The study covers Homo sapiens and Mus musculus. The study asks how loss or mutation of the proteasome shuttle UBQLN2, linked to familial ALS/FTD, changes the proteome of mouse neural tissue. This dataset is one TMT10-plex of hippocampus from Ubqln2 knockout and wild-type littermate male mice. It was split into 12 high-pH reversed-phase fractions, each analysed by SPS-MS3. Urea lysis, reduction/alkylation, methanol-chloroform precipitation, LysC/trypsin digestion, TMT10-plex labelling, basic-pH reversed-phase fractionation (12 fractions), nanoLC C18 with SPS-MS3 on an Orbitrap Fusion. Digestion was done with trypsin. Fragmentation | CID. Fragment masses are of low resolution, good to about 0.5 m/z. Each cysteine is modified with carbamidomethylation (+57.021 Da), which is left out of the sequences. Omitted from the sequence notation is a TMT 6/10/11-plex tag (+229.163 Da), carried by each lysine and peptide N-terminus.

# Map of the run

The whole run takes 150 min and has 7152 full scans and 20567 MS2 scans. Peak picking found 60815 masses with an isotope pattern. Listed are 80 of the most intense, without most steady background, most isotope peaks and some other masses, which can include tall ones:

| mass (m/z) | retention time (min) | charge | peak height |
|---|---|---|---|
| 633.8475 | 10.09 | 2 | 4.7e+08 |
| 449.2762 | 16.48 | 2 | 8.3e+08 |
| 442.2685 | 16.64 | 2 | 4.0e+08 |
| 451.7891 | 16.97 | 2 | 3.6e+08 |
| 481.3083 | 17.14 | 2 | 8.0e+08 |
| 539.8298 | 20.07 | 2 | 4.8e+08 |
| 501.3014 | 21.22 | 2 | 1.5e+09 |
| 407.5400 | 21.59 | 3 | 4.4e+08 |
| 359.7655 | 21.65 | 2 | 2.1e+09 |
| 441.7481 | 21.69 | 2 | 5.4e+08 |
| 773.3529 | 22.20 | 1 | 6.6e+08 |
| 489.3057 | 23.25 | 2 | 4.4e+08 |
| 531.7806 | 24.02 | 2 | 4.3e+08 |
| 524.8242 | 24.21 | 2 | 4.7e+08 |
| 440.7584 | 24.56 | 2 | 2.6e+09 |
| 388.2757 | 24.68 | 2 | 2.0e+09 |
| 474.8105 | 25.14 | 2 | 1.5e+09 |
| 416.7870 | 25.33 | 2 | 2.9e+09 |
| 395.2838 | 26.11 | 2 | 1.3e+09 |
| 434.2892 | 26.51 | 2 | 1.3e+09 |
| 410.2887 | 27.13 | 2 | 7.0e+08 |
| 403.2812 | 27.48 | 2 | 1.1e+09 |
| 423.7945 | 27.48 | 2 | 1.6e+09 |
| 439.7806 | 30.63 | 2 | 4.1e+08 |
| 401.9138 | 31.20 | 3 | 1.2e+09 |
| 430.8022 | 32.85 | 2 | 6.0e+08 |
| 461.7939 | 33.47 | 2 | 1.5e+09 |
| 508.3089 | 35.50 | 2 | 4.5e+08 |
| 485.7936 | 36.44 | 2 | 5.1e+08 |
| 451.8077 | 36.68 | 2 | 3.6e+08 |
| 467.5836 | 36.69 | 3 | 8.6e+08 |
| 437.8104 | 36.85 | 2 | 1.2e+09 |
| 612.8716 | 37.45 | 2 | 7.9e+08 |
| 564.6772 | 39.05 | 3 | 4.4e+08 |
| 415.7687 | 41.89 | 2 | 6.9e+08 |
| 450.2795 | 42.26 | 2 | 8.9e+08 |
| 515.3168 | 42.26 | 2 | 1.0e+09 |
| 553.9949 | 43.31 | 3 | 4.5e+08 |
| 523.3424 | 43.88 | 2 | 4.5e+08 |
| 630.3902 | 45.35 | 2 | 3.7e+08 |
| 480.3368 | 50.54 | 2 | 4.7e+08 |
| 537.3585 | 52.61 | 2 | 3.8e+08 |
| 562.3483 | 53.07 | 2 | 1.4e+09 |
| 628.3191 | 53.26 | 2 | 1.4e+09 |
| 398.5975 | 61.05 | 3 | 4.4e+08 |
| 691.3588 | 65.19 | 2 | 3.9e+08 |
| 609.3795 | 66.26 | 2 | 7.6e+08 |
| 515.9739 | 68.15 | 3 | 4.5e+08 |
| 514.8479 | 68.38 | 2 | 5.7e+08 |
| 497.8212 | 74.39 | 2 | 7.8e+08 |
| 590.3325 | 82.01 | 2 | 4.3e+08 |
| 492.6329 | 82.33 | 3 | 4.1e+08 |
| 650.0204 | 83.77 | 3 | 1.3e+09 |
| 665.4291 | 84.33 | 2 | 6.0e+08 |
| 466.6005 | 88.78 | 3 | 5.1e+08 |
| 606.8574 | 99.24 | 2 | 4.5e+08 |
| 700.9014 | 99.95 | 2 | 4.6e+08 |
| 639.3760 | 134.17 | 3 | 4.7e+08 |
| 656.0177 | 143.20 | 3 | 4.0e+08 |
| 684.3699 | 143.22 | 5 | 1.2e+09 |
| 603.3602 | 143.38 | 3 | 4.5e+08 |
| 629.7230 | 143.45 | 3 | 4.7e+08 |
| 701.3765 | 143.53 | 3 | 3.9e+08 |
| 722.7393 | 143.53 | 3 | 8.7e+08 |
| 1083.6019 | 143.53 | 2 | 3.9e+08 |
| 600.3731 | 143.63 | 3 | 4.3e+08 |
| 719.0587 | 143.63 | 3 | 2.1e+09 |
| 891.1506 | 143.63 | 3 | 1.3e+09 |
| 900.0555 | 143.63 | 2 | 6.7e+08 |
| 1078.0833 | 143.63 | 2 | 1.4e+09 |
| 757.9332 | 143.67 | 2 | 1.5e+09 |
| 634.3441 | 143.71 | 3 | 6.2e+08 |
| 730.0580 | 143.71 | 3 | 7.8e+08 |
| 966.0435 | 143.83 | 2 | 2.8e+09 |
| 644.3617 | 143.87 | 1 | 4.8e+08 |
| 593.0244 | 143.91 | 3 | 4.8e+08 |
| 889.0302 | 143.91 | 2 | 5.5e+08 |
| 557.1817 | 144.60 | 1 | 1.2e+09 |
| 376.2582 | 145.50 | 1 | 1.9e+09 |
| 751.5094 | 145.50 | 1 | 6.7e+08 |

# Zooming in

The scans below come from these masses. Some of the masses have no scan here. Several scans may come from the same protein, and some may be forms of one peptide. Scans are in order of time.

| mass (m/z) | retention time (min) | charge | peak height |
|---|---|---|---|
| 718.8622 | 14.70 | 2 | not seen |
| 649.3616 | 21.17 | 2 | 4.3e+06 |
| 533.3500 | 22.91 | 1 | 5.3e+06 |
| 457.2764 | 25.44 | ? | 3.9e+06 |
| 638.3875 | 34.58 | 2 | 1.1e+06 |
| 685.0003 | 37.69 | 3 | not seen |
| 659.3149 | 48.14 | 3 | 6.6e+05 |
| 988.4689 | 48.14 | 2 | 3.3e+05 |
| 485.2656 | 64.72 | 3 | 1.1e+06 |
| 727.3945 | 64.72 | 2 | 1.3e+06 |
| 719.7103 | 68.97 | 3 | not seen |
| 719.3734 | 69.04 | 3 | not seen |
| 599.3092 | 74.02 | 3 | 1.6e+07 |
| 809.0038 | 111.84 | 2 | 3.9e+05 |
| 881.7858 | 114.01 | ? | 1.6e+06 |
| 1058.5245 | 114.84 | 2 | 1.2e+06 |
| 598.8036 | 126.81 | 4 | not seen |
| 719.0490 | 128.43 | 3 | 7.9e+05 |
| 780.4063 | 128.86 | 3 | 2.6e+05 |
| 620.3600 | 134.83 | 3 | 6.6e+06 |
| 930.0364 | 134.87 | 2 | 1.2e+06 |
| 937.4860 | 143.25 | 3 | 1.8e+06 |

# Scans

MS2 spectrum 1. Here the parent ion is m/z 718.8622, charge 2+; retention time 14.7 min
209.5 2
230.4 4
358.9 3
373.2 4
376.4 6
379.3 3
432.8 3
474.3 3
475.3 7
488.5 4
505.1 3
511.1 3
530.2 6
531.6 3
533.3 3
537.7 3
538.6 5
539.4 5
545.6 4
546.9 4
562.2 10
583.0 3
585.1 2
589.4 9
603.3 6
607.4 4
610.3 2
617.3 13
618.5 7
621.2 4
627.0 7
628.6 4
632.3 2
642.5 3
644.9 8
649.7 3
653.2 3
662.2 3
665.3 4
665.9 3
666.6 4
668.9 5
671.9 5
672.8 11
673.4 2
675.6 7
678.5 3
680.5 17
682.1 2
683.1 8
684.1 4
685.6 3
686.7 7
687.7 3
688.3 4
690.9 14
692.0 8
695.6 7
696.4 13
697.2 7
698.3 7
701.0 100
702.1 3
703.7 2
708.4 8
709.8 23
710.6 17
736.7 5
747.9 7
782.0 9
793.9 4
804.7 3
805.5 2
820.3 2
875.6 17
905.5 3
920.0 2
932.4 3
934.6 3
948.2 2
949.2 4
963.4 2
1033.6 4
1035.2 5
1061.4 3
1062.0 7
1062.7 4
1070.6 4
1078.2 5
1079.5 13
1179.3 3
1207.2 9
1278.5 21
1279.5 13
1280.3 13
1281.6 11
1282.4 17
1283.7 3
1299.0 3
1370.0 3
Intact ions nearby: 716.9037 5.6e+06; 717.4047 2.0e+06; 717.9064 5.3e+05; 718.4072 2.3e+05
Best match: EEEEEGEK
Estimated probability: 98%
Runners-up: none found
Explained peaks:
376.4  y1
505.1  y2
562.2  y3
820.3  y5
617.3  b3
589.4  a3
709.8  precursor-H2O 2+

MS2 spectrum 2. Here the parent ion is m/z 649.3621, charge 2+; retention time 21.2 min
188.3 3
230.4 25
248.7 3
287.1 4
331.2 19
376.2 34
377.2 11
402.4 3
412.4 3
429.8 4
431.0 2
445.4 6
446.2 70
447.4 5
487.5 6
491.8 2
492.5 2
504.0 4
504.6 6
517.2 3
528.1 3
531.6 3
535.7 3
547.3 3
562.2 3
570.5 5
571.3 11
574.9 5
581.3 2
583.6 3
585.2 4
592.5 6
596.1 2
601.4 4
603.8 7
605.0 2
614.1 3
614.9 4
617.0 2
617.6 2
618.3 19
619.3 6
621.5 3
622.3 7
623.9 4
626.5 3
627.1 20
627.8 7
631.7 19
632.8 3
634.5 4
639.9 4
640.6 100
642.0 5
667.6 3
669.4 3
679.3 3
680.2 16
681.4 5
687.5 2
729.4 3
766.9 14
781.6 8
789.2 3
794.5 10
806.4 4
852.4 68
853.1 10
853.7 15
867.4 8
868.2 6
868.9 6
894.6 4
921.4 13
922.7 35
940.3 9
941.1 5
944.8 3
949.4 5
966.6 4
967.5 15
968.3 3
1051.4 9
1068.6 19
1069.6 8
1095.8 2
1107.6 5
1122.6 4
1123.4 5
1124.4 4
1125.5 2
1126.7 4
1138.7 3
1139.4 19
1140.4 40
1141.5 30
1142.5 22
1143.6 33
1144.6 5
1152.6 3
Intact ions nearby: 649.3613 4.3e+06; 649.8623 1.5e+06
Best match: TDAYNQK
Estimated probability: 98%
Runners-up: none found
Explained peaks:
376.2  y1
618.3  y3
781.6  y4
852.4  y5
967.5  y6
331.2  b1
446.2  b2
517.2  b3
680.2  b4
794.5  b5
949.4  y6-H2O
640.6  precursor-H2O 2+
377.2  y1 iso1
447.4  b2 iso1
619.3  y3 iso1
681.4  b4 iso1
968.3  y6 iso1

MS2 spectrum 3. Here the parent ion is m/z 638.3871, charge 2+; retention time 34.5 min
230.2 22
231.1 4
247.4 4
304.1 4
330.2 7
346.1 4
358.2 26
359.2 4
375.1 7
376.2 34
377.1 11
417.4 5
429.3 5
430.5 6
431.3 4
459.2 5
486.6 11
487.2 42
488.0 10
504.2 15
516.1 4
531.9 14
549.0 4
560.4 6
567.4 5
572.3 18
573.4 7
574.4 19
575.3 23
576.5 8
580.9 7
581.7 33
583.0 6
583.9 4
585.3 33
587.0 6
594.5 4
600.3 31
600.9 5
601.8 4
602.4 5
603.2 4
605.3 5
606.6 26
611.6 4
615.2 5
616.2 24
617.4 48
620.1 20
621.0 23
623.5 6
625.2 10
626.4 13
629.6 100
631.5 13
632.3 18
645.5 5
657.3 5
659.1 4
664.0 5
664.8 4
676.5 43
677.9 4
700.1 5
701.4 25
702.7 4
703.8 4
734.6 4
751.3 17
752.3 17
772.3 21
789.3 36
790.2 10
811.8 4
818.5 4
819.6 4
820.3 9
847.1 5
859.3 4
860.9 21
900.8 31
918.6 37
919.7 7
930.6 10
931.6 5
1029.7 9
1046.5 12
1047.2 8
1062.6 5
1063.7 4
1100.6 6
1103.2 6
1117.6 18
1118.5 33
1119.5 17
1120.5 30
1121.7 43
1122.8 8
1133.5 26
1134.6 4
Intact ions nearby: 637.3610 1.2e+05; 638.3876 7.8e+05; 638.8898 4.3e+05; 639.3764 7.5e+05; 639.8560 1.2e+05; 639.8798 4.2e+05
Best match: QEITAQK
Estimated probability: 98%
Runners-up: none found
Explained peaks:
376.2  y1
504.2  y2
575.3  y3
676.5  y4
789.3  y5
918.6  y6
358.2  b1
487.2  b2
600.3  b3
701.4  b4
772.3  b5
330.2  a1
459.2  a2
572.3  a3
629.6  precursor-H2O 2+
377.1  y1 iso1
488.0  b2 iso1
576.5  y3 iso1
790.2  y5 iso1
919.7  y6 iso1

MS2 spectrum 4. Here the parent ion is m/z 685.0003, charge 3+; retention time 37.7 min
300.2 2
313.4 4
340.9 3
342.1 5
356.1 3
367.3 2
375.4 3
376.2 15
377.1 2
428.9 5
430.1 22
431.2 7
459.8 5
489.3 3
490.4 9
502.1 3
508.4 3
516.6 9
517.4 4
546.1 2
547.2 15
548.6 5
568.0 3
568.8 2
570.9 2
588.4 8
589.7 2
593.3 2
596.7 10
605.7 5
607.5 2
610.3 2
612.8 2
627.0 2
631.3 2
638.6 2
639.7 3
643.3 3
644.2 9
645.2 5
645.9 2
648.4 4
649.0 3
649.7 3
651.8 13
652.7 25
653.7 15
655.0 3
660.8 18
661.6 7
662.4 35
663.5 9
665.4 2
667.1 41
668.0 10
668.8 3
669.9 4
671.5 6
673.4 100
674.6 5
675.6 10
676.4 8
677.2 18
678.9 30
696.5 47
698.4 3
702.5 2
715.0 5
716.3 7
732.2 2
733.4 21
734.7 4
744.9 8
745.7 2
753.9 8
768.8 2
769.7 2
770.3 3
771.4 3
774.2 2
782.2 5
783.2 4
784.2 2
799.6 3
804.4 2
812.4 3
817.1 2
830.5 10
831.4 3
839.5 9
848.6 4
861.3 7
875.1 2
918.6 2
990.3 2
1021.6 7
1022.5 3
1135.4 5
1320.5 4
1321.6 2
Best match: SISCPSCNGQADGNK
Estimated probability: 99%
Runners-up: none found
Explained peaks:
376.2  y1
490.4  y2
547.2  y3
662.4  y4
733.4  y5
918.6  y7
459.8  y7 2+
516.6  y8 2+
812.4  y13 2+
430.1  b2
677.2  b4
1021.6  b7
1135.4  b8
1320.5  b10
660.8  b10 2+
696.5  b11 2+
753.9  b12 2+
839.5  b14 2+
651.8  b10-H2O 2+
830.5  b14-H2O 2+
489.3  a3
596.7  y9 2+ or b9 2+
678.9  precursor-H2O 3+
377.1  y1 iso1
431.2  b2 iso1
663.5  y4 iso1
1022.5  b7 iso1
1321.6  b10 iso1

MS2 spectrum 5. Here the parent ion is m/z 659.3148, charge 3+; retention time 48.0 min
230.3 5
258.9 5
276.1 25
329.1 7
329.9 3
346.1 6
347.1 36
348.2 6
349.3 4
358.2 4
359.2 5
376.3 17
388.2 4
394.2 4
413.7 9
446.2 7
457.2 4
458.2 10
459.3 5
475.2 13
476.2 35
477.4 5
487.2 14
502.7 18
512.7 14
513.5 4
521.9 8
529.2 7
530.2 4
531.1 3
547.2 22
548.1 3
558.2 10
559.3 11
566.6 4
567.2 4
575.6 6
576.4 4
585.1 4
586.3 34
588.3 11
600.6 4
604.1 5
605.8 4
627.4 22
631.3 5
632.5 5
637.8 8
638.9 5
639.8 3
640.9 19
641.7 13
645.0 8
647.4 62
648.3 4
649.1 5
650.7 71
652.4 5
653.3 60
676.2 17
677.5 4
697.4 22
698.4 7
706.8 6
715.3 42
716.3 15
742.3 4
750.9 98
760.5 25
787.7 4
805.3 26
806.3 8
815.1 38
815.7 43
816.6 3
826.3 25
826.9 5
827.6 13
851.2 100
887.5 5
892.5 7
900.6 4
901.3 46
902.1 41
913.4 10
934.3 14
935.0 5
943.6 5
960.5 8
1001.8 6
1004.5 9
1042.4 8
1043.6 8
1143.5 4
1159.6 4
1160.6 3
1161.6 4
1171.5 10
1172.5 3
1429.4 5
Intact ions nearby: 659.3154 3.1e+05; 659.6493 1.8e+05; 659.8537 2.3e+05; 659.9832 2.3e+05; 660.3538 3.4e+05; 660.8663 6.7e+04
Best match: QEPIESEEEEAEATR
Estimated probability: 99%
Runners-up: none found
Explained peaks:
276.1  y2
347.1  y3
476.2  y4
547.2  y5
676.2  y6
805.3  y7
934.3  y8
575.6  y10 2+
358.2  b1
487.2  b2
826.3  b5
413.7  b5 2+
913.4  b6
1042.4  b7
521.9  b7 2+
1171.5  b8
586.3  b8 2+
650.7  b9 2+
715.3  b10 2+
750.9  b11 2+
815.7  b12 2+
851.2  b13 2+
901.3  b14 2+
329.1  y3-H2O
458.2  y4-H2O
529.2  y5-H2O
512.7  b7-H2O 2+
653.3  precursor-H2O 3+
477.4  y4 iso1
548.1  y5 iso1
806.3  y7 iso1
1172.5  b8 iso1

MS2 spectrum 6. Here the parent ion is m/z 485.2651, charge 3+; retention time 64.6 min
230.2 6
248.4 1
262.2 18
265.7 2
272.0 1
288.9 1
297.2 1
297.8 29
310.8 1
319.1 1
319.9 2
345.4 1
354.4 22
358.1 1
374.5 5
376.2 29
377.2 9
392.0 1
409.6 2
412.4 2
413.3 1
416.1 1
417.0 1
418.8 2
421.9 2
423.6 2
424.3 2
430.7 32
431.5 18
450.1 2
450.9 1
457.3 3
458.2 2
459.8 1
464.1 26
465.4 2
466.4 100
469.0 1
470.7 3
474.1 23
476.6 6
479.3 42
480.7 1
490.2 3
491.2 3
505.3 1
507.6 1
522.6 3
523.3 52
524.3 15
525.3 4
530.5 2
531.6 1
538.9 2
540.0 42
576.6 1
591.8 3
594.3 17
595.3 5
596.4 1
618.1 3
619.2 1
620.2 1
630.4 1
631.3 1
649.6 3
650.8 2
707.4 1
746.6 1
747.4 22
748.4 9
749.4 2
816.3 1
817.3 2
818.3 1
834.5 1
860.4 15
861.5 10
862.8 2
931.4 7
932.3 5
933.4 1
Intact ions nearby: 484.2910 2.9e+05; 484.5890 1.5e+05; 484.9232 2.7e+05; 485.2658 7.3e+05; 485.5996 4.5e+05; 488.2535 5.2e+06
Best match: QEMELAM[+15.9949]K
Estimated probability: 99%
Runners-up: none found
Explained peaks:
376.2  y1
523.3  y2
262.2  y2 2+
594.3  y3
297.8  y3 2+
354.4  y4 2+
618.1  b3
747.4  b4
860.4  b5
430.7  b5 2+
931.4  b6
466.4  b6 2+
540.0  b7 2+
457.3  b6-H2O 2+
479.3  precursor-H2O 3+
377.2  y1 iso1
524.3  y2 iso1
595.3  y3 iso1
619.2  b3 iso1
748.4  b4 iso1
861.5  b5 iso1
932.3  b6 iso1

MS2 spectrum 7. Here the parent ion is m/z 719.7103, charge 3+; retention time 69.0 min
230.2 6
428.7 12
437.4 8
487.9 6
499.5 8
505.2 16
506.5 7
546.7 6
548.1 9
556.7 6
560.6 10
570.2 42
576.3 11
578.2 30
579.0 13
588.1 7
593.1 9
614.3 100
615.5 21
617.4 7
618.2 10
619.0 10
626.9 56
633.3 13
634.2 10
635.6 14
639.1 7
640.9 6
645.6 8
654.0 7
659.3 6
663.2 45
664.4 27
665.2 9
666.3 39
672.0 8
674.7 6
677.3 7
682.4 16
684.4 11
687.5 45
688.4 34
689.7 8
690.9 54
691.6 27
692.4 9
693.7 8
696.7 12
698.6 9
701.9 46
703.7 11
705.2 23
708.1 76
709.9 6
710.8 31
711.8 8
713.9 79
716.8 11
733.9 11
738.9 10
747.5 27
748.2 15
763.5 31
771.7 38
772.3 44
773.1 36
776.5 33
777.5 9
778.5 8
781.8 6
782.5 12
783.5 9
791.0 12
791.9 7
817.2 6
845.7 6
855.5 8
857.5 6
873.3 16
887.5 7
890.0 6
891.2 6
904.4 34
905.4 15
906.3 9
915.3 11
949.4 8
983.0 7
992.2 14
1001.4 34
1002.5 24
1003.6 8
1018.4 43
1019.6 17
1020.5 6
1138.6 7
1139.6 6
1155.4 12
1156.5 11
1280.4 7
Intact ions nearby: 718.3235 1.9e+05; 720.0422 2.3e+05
Best match: VAVDTGTQHNQISAGCLR with an M+1 precursor
Estimated probability: 99%
Runners-up: none found
Explained peaks:
505.2  y4
576.3  y5
663.2  y6
776.5  y7
904.4  y8
1018.4  y9
1155.4  y10
578.2  y10 2+
428.7  y11 3+
771.7  y14 2+
614.3  b4
873.3  b7
1001.4  b8
1138.6  b9
570.2  b9 2+
626.9  b10 2+
690.9  b11 2+
747.5  b12 2+
791.0  b13 2+
781.8  b13-H2O 2+
615.5  b4 iso1
777.5  y7 iso1
905.4  y8 iso1
1002.5  b8 iso1
1019.6  y9 iso1
1139.6  b9 iso1
1156.5  y10 iso1

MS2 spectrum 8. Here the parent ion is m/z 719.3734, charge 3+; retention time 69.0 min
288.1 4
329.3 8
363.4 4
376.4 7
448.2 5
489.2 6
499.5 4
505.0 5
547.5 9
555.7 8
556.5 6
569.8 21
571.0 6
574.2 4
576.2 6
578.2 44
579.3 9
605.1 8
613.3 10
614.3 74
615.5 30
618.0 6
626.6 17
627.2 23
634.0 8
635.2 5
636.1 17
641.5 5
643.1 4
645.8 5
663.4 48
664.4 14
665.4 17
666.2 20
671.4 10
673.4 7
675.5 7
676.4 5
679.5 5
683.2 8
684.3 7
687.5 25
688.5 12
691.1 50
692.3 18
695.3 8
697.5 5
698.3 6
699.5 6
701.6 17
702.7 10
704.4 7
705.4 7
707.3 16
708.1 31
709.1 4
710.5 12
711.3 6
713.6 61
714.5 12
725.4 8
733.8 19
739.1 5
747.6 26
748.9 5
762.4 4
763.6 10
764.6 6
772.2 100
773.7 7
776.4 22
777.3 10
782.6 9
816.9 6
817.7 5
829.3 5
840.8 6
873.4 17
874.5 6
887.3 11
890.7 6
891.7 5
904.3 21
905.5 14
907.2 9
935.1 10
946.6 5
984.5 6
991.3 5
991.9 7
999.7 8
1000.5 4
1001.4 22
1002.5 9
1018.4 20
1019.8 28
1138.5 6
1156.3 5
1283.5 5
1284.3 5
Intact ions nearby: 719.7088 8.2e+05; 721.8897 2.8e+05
Best match: VAVDTGTQHNQISAGCLR
Estimated probability: 99%
Runners-up: none found
Explained peaks:
288.1  y2
448.2  y3
505.0  y4
576.2  y5
663.4  y6
776.4  y7
904.3  y8
1018.4  y9
578.2  y10 2+
1283.5  y11
829.3  y15 2+
329.3  b1
614.3  b4
873.4  b7
1001.4  b8
627.2  b10 2+
691.1  b11 2+
747.6  b12 2+
935.1  b16 2+
887.3  y8-NH3
772.2  b6 or y14 2+
713.6  precursor-H2O 3+
615.5  b4 iso1
664.4  y6 iso1
777.3  y7 iso1
874.5  b7 iso1
905.5  y8 iso1
1002.5  b8 iso1

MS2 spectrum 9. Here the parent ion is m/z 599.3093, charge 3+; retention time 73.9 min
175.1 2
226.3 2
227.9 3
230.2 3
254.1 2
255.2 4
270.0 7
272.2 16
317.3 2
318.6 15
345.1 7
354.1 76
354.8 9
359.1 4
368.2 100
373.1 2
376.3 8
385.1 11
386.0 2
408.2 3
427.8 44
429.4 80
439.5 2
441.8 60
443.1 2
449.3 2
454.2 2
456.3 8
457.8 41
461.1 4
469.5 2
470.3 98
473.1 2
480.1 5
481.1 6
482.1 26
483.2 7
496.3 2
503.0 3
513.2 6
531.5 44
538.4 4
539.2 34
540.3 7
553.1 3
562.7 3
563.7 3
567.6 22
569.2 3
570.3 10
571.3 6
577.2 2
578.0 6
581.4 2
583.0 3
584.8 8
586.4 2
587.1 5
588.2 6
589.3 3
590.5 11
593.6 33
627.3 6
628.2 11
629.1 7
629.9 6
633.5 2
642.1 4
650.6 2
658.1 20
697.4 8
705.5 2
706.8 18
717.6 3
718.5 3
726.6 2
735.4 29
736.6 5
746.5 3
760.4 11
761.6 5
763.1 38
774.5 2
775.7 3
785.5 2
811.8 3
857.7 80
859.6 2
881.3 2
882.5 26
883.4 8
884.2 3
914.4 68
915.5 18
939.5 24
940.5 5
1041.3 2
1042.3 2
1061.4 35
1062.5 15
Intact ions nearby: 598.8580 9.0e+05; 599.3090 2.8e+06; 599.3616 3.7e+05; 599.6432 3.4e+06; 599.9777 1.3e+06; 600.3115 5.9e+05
Best match: DHGPVFGPCSQLPR
Estimated probability: 99%
Runners-up: none found
Explained peaks:
175.1  y1
272.2  y2
385.1  y3
760.4  y6
429.4  y7 2+
914.4  y8
457.8  y8 2+
1061.4  y9
531.5  y9 2+
658.1  y12 2+
345.1  b1
482.1  b2
539.2  b3
318.6  b4 2+
735.4  b5
882.5  b6
441.8  b6 2+
939.5  b7
470.3  b7 2+
706.8  b11 2+
763.1  b12 2+
368.2  b5 2+ or y3-NH3
593.6  precursor-H2O 3+
386.0  y3 iso1
483.2  b2 iso1
540.3  b3 iso1
736.6  b5 iso1
883.4  b6 iso1
915.5  y8 iso1
940.5  b7 iso1
1062.5  y9 iso1

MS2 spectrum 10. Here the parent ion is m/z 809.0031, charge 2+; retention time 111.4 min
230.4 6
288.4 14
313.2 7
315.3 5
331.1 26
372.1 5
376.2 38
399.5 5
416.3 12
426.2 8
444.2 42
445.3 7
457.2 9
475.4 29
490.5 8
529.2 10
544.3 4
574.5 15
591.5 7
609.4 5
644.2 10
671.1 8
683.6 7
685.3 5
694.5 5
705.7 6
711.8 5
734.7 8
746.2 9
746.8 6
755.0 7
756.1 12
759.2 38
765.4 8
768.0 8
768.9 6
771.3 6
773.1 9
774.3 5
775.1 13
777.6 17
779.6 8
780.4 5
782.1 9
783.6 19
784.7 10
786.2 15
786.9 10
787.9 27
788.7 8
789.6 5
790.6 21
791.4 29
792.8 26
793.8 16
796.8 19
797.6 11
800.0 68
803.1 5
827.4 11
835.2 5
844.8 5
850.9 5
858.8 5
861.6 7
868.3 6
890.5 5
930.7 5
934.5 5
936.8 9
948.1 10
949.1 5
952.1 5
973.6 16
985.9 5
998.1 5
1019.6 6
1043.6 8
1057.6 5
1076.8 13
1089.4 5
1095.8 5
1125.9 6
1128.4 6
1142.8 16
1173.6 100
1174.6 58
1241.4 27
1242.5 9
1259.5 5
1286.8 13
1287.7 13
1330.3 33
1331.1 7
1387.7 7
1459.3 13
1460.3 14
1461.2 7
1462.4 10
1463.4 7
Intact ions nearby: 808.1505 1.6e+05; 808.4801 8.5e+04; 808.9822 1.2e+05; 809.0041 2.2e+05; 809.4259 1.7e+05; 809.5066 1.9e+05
Best match: TLPGASSSLVVK
Estimated probability: 99%
Runners-up: none found
Explained peaks:
376.2  y1
475.4  y2
574.5  y3
861.6  y6
1019.6  y8
1076.8  y9
1173.6  y10
1286.8  y11
331.1  b1
444.2  b2
1043.6  b9
1142.8  b10
457.2  y2-H2O
426.2  b2-H2O
416.3  a2
800.0  precursor-H2O 2+
445.3  b2 iso1
1174.6  y10 iso1
1287.7  y11 iso1

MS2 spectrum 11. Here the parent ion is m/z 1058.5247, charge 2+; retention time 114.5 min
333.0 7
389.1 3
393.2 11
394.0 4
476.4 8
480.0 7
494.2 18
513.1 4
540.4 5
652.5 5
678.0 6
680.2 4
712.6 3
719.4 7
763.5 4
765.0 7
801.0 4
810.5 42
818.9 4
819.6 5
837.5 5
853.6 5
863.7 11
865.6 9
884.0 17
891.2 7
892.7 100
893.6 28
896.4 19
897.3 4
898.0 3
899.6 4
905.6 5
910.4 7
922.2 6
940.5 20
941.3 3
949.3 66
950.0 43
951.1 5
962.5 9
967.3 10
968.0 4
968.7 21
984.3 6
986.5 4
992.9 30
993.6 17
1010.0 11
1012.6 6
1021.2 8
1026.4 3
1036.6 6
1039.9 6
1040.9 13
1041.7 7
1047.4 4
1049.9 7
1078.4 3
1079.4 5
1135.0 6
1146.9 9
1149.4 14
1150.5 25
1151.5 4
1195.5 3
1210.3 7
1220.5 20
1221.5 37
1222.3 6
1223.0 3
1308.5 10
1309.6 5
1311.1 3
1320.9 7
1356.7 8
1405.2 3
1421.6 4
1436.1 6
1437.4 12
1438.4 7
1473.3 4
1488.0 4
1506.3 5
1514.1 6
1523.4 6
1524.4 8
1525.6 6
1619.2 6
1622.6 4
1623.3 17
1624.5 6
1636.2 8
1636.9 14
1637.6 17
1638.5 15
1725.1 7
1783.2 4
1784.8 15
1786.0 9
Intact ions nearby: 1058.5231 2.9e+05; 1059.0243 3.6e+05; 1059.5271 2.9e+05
Best match: YTPSGQSGAAASESLFISN
Estimated probability: 99%
Runners-up: none found
Explained peaks:
333.0  y3
680.2  y6
896.4  y8
967.3  y9
393.2  b1
494.2  b2
863.7  b6
1078.4  b9
1220.5  b11
1636.9  b15
1421.6  y15-NH3
476.4  b2-H2O
1149.4  b10 or y12-NH3
897.3  y8 iso1

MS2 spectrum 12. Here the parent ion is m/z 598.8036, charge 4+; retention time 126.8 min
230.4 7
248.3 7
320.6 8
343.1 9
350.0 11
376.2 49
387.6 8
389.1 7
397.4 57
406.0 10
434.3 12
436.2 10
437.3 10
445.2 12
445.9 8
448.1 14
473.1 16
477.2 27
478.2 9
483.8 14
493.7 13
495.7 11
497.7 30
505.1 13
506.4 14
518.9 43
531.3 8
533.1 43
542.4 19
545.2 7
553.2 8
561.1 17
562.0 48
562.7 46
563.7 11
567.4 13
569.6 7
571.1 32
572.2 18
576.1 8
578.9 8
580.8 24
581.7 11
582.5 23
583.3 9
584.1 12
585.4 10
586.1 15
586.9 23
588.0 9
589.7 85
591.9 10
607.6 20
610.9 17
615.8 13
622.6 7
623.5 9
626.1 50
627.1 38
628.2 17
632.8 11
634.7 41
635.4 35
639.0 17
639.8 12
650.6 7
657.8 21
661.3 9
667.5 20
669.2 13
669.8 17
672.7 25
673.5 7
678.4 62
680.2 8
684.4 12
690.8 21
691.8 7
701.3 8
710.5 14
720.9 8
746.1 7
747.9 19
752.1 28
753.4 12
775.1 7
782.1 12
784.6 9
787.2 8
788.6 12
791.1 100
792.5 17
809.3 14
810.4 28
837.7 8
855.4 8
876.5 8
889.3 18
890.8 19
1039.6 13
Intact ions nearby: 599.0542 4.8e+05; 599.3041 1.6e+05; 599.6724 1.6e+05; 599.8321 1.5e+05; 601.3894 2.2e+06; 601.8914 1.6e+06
Best match: ENPGFDFSGAEISGNYTK with an M+1 precursor
Estimated probability: 99%
Runners-up: none found
Explained peaks:
376.2  y1
477.2  y2
320.6  y3 2+
571.1  y8 2+
634.7  y10 2+
678.4  y11 2+
752.1  y12 2+
809.3  y13 2+
473.1  b2
889.3  b6
626.1  b10 2+
690.8  b11 2+
791.1  b13 2+
876.5  b15 2+
445.2  a2 or b6 2+
478.2  y2 iso1

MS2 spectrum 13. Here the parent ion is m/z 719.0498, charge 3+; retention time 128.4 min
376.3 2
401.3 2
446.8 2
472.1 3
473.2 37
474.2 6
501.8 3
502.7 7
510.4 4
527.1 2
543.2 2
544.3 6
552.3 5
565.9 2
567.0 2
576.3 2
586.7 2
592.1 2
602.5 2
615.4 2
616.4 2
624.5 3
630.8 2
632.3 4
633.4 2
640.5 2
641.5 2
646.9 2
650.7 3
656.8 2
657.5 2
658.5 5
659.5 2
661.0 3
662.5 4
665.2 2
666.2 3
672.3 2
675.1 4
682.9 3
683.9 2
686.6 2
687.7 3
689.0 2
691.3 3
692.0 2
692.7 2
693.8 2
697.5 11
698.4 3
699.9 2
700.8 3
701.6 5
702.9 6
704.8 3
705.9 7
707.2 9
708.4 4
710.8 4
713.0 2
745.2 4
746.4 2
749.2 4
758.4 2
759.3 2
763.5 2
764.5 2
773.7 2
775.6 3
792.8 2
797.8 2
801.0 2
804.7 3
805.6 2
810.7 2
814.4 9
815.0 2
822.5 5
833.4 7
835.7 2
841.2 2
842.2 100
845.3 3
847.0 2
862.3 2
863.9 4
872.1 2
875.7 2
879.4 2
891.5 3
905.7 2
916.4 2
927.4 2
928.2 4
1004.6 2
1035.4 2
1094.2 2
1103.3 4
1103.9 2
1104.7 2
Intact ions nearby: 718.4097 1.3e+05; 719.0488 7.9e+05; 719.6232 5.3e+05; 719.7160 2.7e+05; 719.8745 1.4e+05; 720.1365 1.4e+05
Best match: DNM[+15.9949]SVVLVCFSNAPK
Estimated probability: 99%
Runners-up: none found
Explained peaks:
376.3  y1
473.2  y2
544.3  y3
891.5  b6
842.2  b13 2+
474.2  y2 iso1

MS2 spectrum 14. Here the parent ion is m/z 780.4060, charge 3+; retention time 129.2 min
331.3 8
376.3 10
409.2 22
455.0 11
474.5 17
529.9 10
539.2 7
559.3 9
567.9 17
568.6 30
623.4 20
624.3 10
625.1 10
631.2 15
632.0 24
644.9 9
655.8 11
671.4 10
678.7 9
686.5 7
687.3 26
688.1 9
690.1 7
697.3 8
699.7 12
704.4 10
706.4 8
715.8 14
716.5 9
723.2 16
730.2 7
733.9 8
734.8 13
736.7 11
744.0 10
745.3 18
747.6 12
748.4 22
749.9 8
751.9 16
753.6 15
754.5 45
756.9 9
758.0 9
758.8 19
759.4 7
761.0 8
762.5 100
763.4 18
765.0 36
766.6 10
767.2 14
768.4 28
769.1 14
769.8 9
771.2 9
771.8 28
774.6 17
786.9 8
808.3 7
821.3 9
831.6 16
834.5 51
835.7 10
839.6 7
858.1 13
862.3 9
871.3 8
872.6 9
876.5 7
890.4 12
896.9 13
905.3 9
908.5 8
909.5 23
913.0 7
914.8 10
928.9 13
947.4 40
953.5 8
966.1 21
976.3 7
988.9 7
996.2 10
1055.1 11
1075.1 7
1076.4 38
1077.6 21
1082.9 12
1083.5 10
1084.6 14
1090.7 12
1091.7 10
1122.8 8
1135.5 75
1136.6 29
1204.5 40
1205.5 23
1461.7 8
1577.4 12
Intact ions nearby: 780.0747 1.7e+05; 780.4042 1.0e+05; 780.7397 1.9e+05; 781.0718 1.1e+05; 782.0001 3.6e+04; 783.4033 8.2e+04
Best match: SLEGAFLEQPEFPQQPHR
Estimated probability: 99%
Runners-up: none found
Explained peaks:
409.2  y3
762.5  y6
909.5  y7
1135.5  y9
568.6  y9 2+
697.3  y11 2+
753.6  y12 2+
862.3  y14 2+
559.3  b3
687.3  b5
834.5  b6
947.4  b7
1076.4  b8
1204.5  b9
715.8  b11 2+
966.1  b15 2+
1082.9  b17 2+
774.6  precursor-H2O 3+
688.1  b5 iso1
763.4  y6 iso1
835.7  b6 iso1
1077.6  b8 iso1
1136.6  y9 iso1
1205.5  b9 iso1

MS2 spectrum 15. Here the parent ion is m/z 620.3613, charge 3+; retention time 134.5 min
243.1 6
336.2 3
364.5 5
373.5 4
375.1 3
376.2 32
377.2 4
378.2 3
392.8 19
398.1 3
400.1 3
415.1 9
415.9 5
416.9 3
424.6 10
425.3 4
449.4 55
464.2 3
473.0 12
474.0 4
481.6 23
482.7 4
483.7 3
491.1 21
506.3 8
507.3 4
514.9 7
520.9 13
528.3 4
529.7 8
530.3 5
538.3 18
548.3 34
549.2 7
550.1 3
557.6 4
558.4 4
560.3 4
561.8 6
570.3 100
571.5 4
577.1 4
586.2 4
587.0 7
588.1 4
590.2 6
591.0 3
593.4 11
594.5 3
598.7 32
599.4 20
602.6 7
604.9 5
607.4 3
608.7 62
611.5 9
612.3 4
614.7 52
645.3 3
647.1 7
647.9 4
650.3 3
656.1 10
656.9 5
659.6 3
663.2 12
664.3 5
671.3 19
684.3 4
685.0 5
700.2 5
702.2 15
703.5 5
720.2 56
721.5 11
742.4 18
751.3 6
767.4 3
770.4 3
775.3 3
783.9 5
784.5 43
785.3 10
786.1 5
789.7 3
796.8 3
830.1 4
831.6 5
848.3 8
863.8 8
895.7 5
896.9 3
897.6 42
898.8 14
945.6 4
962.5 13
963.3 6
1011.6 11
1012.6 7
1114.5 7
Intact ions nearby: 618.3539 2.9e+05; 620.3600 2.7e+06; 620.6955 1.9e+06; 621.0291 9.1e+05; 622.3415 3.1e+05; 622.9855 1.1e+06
Best match: GISALLLNQGN[+0.9840]GDK
Estimated probability: 98%
Runners-up: none found
Explained peaks:
376.2  y1
491.1  y2
548.3  y3
663.2  y4
720.2  y5
424.6  y6 2+
962.5  y7
481.6  y7 2+
538.3  y8 2+
558.4  b4
671.3  b5
784.5  b6
392.8  b6 2+
897.6  b7
449.4  b7 2+
1011.6  b8
506.3  b8 2+
570.3  b9 2+
598.7  b10 2+
742.4  b13 2+
645.3  y4-H2O
721.5  y12-H2O 2+
614.7  precursor-H2O 3+
377.2  y1 iso1
549.2  y3 iso1
664.3  y4 iso1
898.8  b7 iso1
963.3  y7 iso1
1012.6  b8 iso1

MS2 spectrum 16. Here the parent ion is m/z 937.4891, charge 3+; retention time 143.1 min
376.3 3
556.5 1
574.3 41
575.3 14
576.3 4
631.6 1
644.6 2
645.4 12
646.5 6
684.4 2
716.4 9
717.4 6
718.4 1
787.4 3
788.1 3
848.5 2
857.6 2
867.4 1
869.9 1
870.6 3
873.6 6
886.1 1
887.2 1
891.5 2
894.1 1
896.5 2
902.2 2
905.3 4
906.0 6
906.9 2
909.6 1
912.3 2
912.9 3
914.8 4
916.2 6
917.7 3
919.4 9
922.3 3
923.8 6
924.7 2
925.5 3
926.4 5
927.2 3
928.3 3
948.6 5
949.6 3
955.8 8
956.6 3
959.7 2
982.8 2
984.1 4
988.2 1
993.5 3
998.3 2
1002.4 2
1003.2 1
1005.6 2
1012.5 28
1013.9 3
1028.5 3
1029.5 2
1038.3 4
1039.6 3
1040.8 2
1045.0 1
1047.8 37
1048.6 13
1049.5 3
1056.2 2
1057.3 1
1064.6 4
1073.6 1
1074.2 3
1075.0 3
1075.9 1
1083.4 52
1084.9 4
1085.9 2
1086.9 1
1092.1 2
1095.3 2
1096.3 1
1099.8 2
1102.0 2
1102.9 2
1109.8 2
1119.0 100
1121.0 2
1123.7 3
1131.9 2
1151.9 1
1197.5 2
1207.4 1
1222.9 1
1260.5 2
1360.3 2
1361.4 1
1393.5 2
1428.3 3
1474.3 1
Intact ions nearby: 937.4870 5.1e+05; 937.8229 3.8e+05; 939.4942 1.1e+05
Best match: SQEGGFLSQTEECGLGLAAAPTK with an M+1 precursor
Estimated probability: 85%
Runners-up: none found
Explained peaks:
376.3  y1
645.4  y4
716.4  y5
787.4  y6
955.8  b16 2+
1012.5  b17 2+
1047.8  b18 2+
1083.4  b19 2+
574.3  b3 or y3
1119.0  y20 2+ or b20 2+
646.5  y4 iso1
717.4  y5 iso1

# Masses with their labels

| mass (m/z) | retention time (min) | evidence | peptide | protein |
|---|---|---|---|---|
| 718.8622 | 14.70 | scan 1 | EEEEEGEK | Nefm (or a close relative) |
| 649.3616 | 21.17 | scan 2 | TDAYNQK | Tenm3 |
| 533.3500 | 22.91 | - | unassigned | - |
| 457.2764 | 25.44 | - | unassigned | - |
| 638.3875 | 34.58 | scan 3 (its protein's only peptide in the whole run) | QEITAQK | Nvl (rests on one peptide) |
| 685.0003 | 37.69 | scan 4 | SISCPSCNGQADGNK | Tenm3 |
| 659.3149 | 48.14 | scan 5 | QEPIESEEEEAEATR | Hdac4 |
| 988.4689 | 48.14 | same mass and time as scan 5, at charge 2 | QEPIESEEEEAEATR | Hdac4 |
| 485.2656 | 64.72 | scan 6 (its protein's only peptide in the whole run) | QEMELAM[+15.9949]K | Rufy3 (rests on one peptide) |
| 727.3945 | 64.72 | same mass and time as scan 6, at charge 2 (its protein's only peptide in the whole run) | QEMELAM[+15.9949]K | Rufy3 (rests on one peptide) |
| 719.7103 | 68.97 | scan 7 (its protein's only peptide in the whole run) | VAVDTGTQHNQISAGCLR with an M+1 precursor | Nrip2 (rests on one peptide) |
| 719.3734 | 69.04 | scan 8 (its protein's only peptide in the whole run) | VAVDTGTQHNQISAGCLR | Nrip2 (rests on one peptide) |
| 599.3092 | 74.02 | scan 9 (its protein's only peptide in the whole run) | DHGPVFGPCSQLPR | Rlbp1 (rests on one peptide) |
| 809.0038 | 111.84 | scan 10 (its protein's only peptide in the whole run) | TLPGASSSLVVK | Celf3 (rests on one peptide) |
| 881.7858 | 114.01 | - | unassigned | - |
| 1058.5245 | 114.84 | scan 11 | YTPSGQSGAAASESLFISN | Aldoa |
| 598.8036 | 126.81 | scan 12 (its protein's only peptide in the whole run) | ENPGFDFSGAEISGNYTK with an M+1 precursor | Nudcd2 (rests on one peptide) |
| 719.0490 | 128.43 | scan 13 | DNM[+15.9949]SVVLVCFSNAPK | Ppm1b |
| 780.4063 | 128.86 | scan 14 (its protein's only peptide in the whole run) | SLEGAFLEQPEFPQQPHR | Rimbp2 (rests on one peptide) |
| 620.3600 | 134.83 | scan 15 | GISALLLNQGN[+0.9840]GDK | Slc8a2 |
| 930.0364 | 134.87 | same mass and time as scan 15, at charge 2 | GISALLLNQGN[+0.9840]GDK | Slc8a2 |
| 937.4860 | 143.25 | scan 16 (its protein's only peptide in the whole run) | SQEGGFLSQTEECGLGLAAAPTK with an M+1 precursor | Panx2 (rests on one peptide) |

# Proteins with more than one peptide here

- Scans 2 and 4: 2 peptides of Teneurin-3 (Tenm3, Q9WTS6). These scans cover residues 1073-1079 and 1166-1180 of its 2715 residues.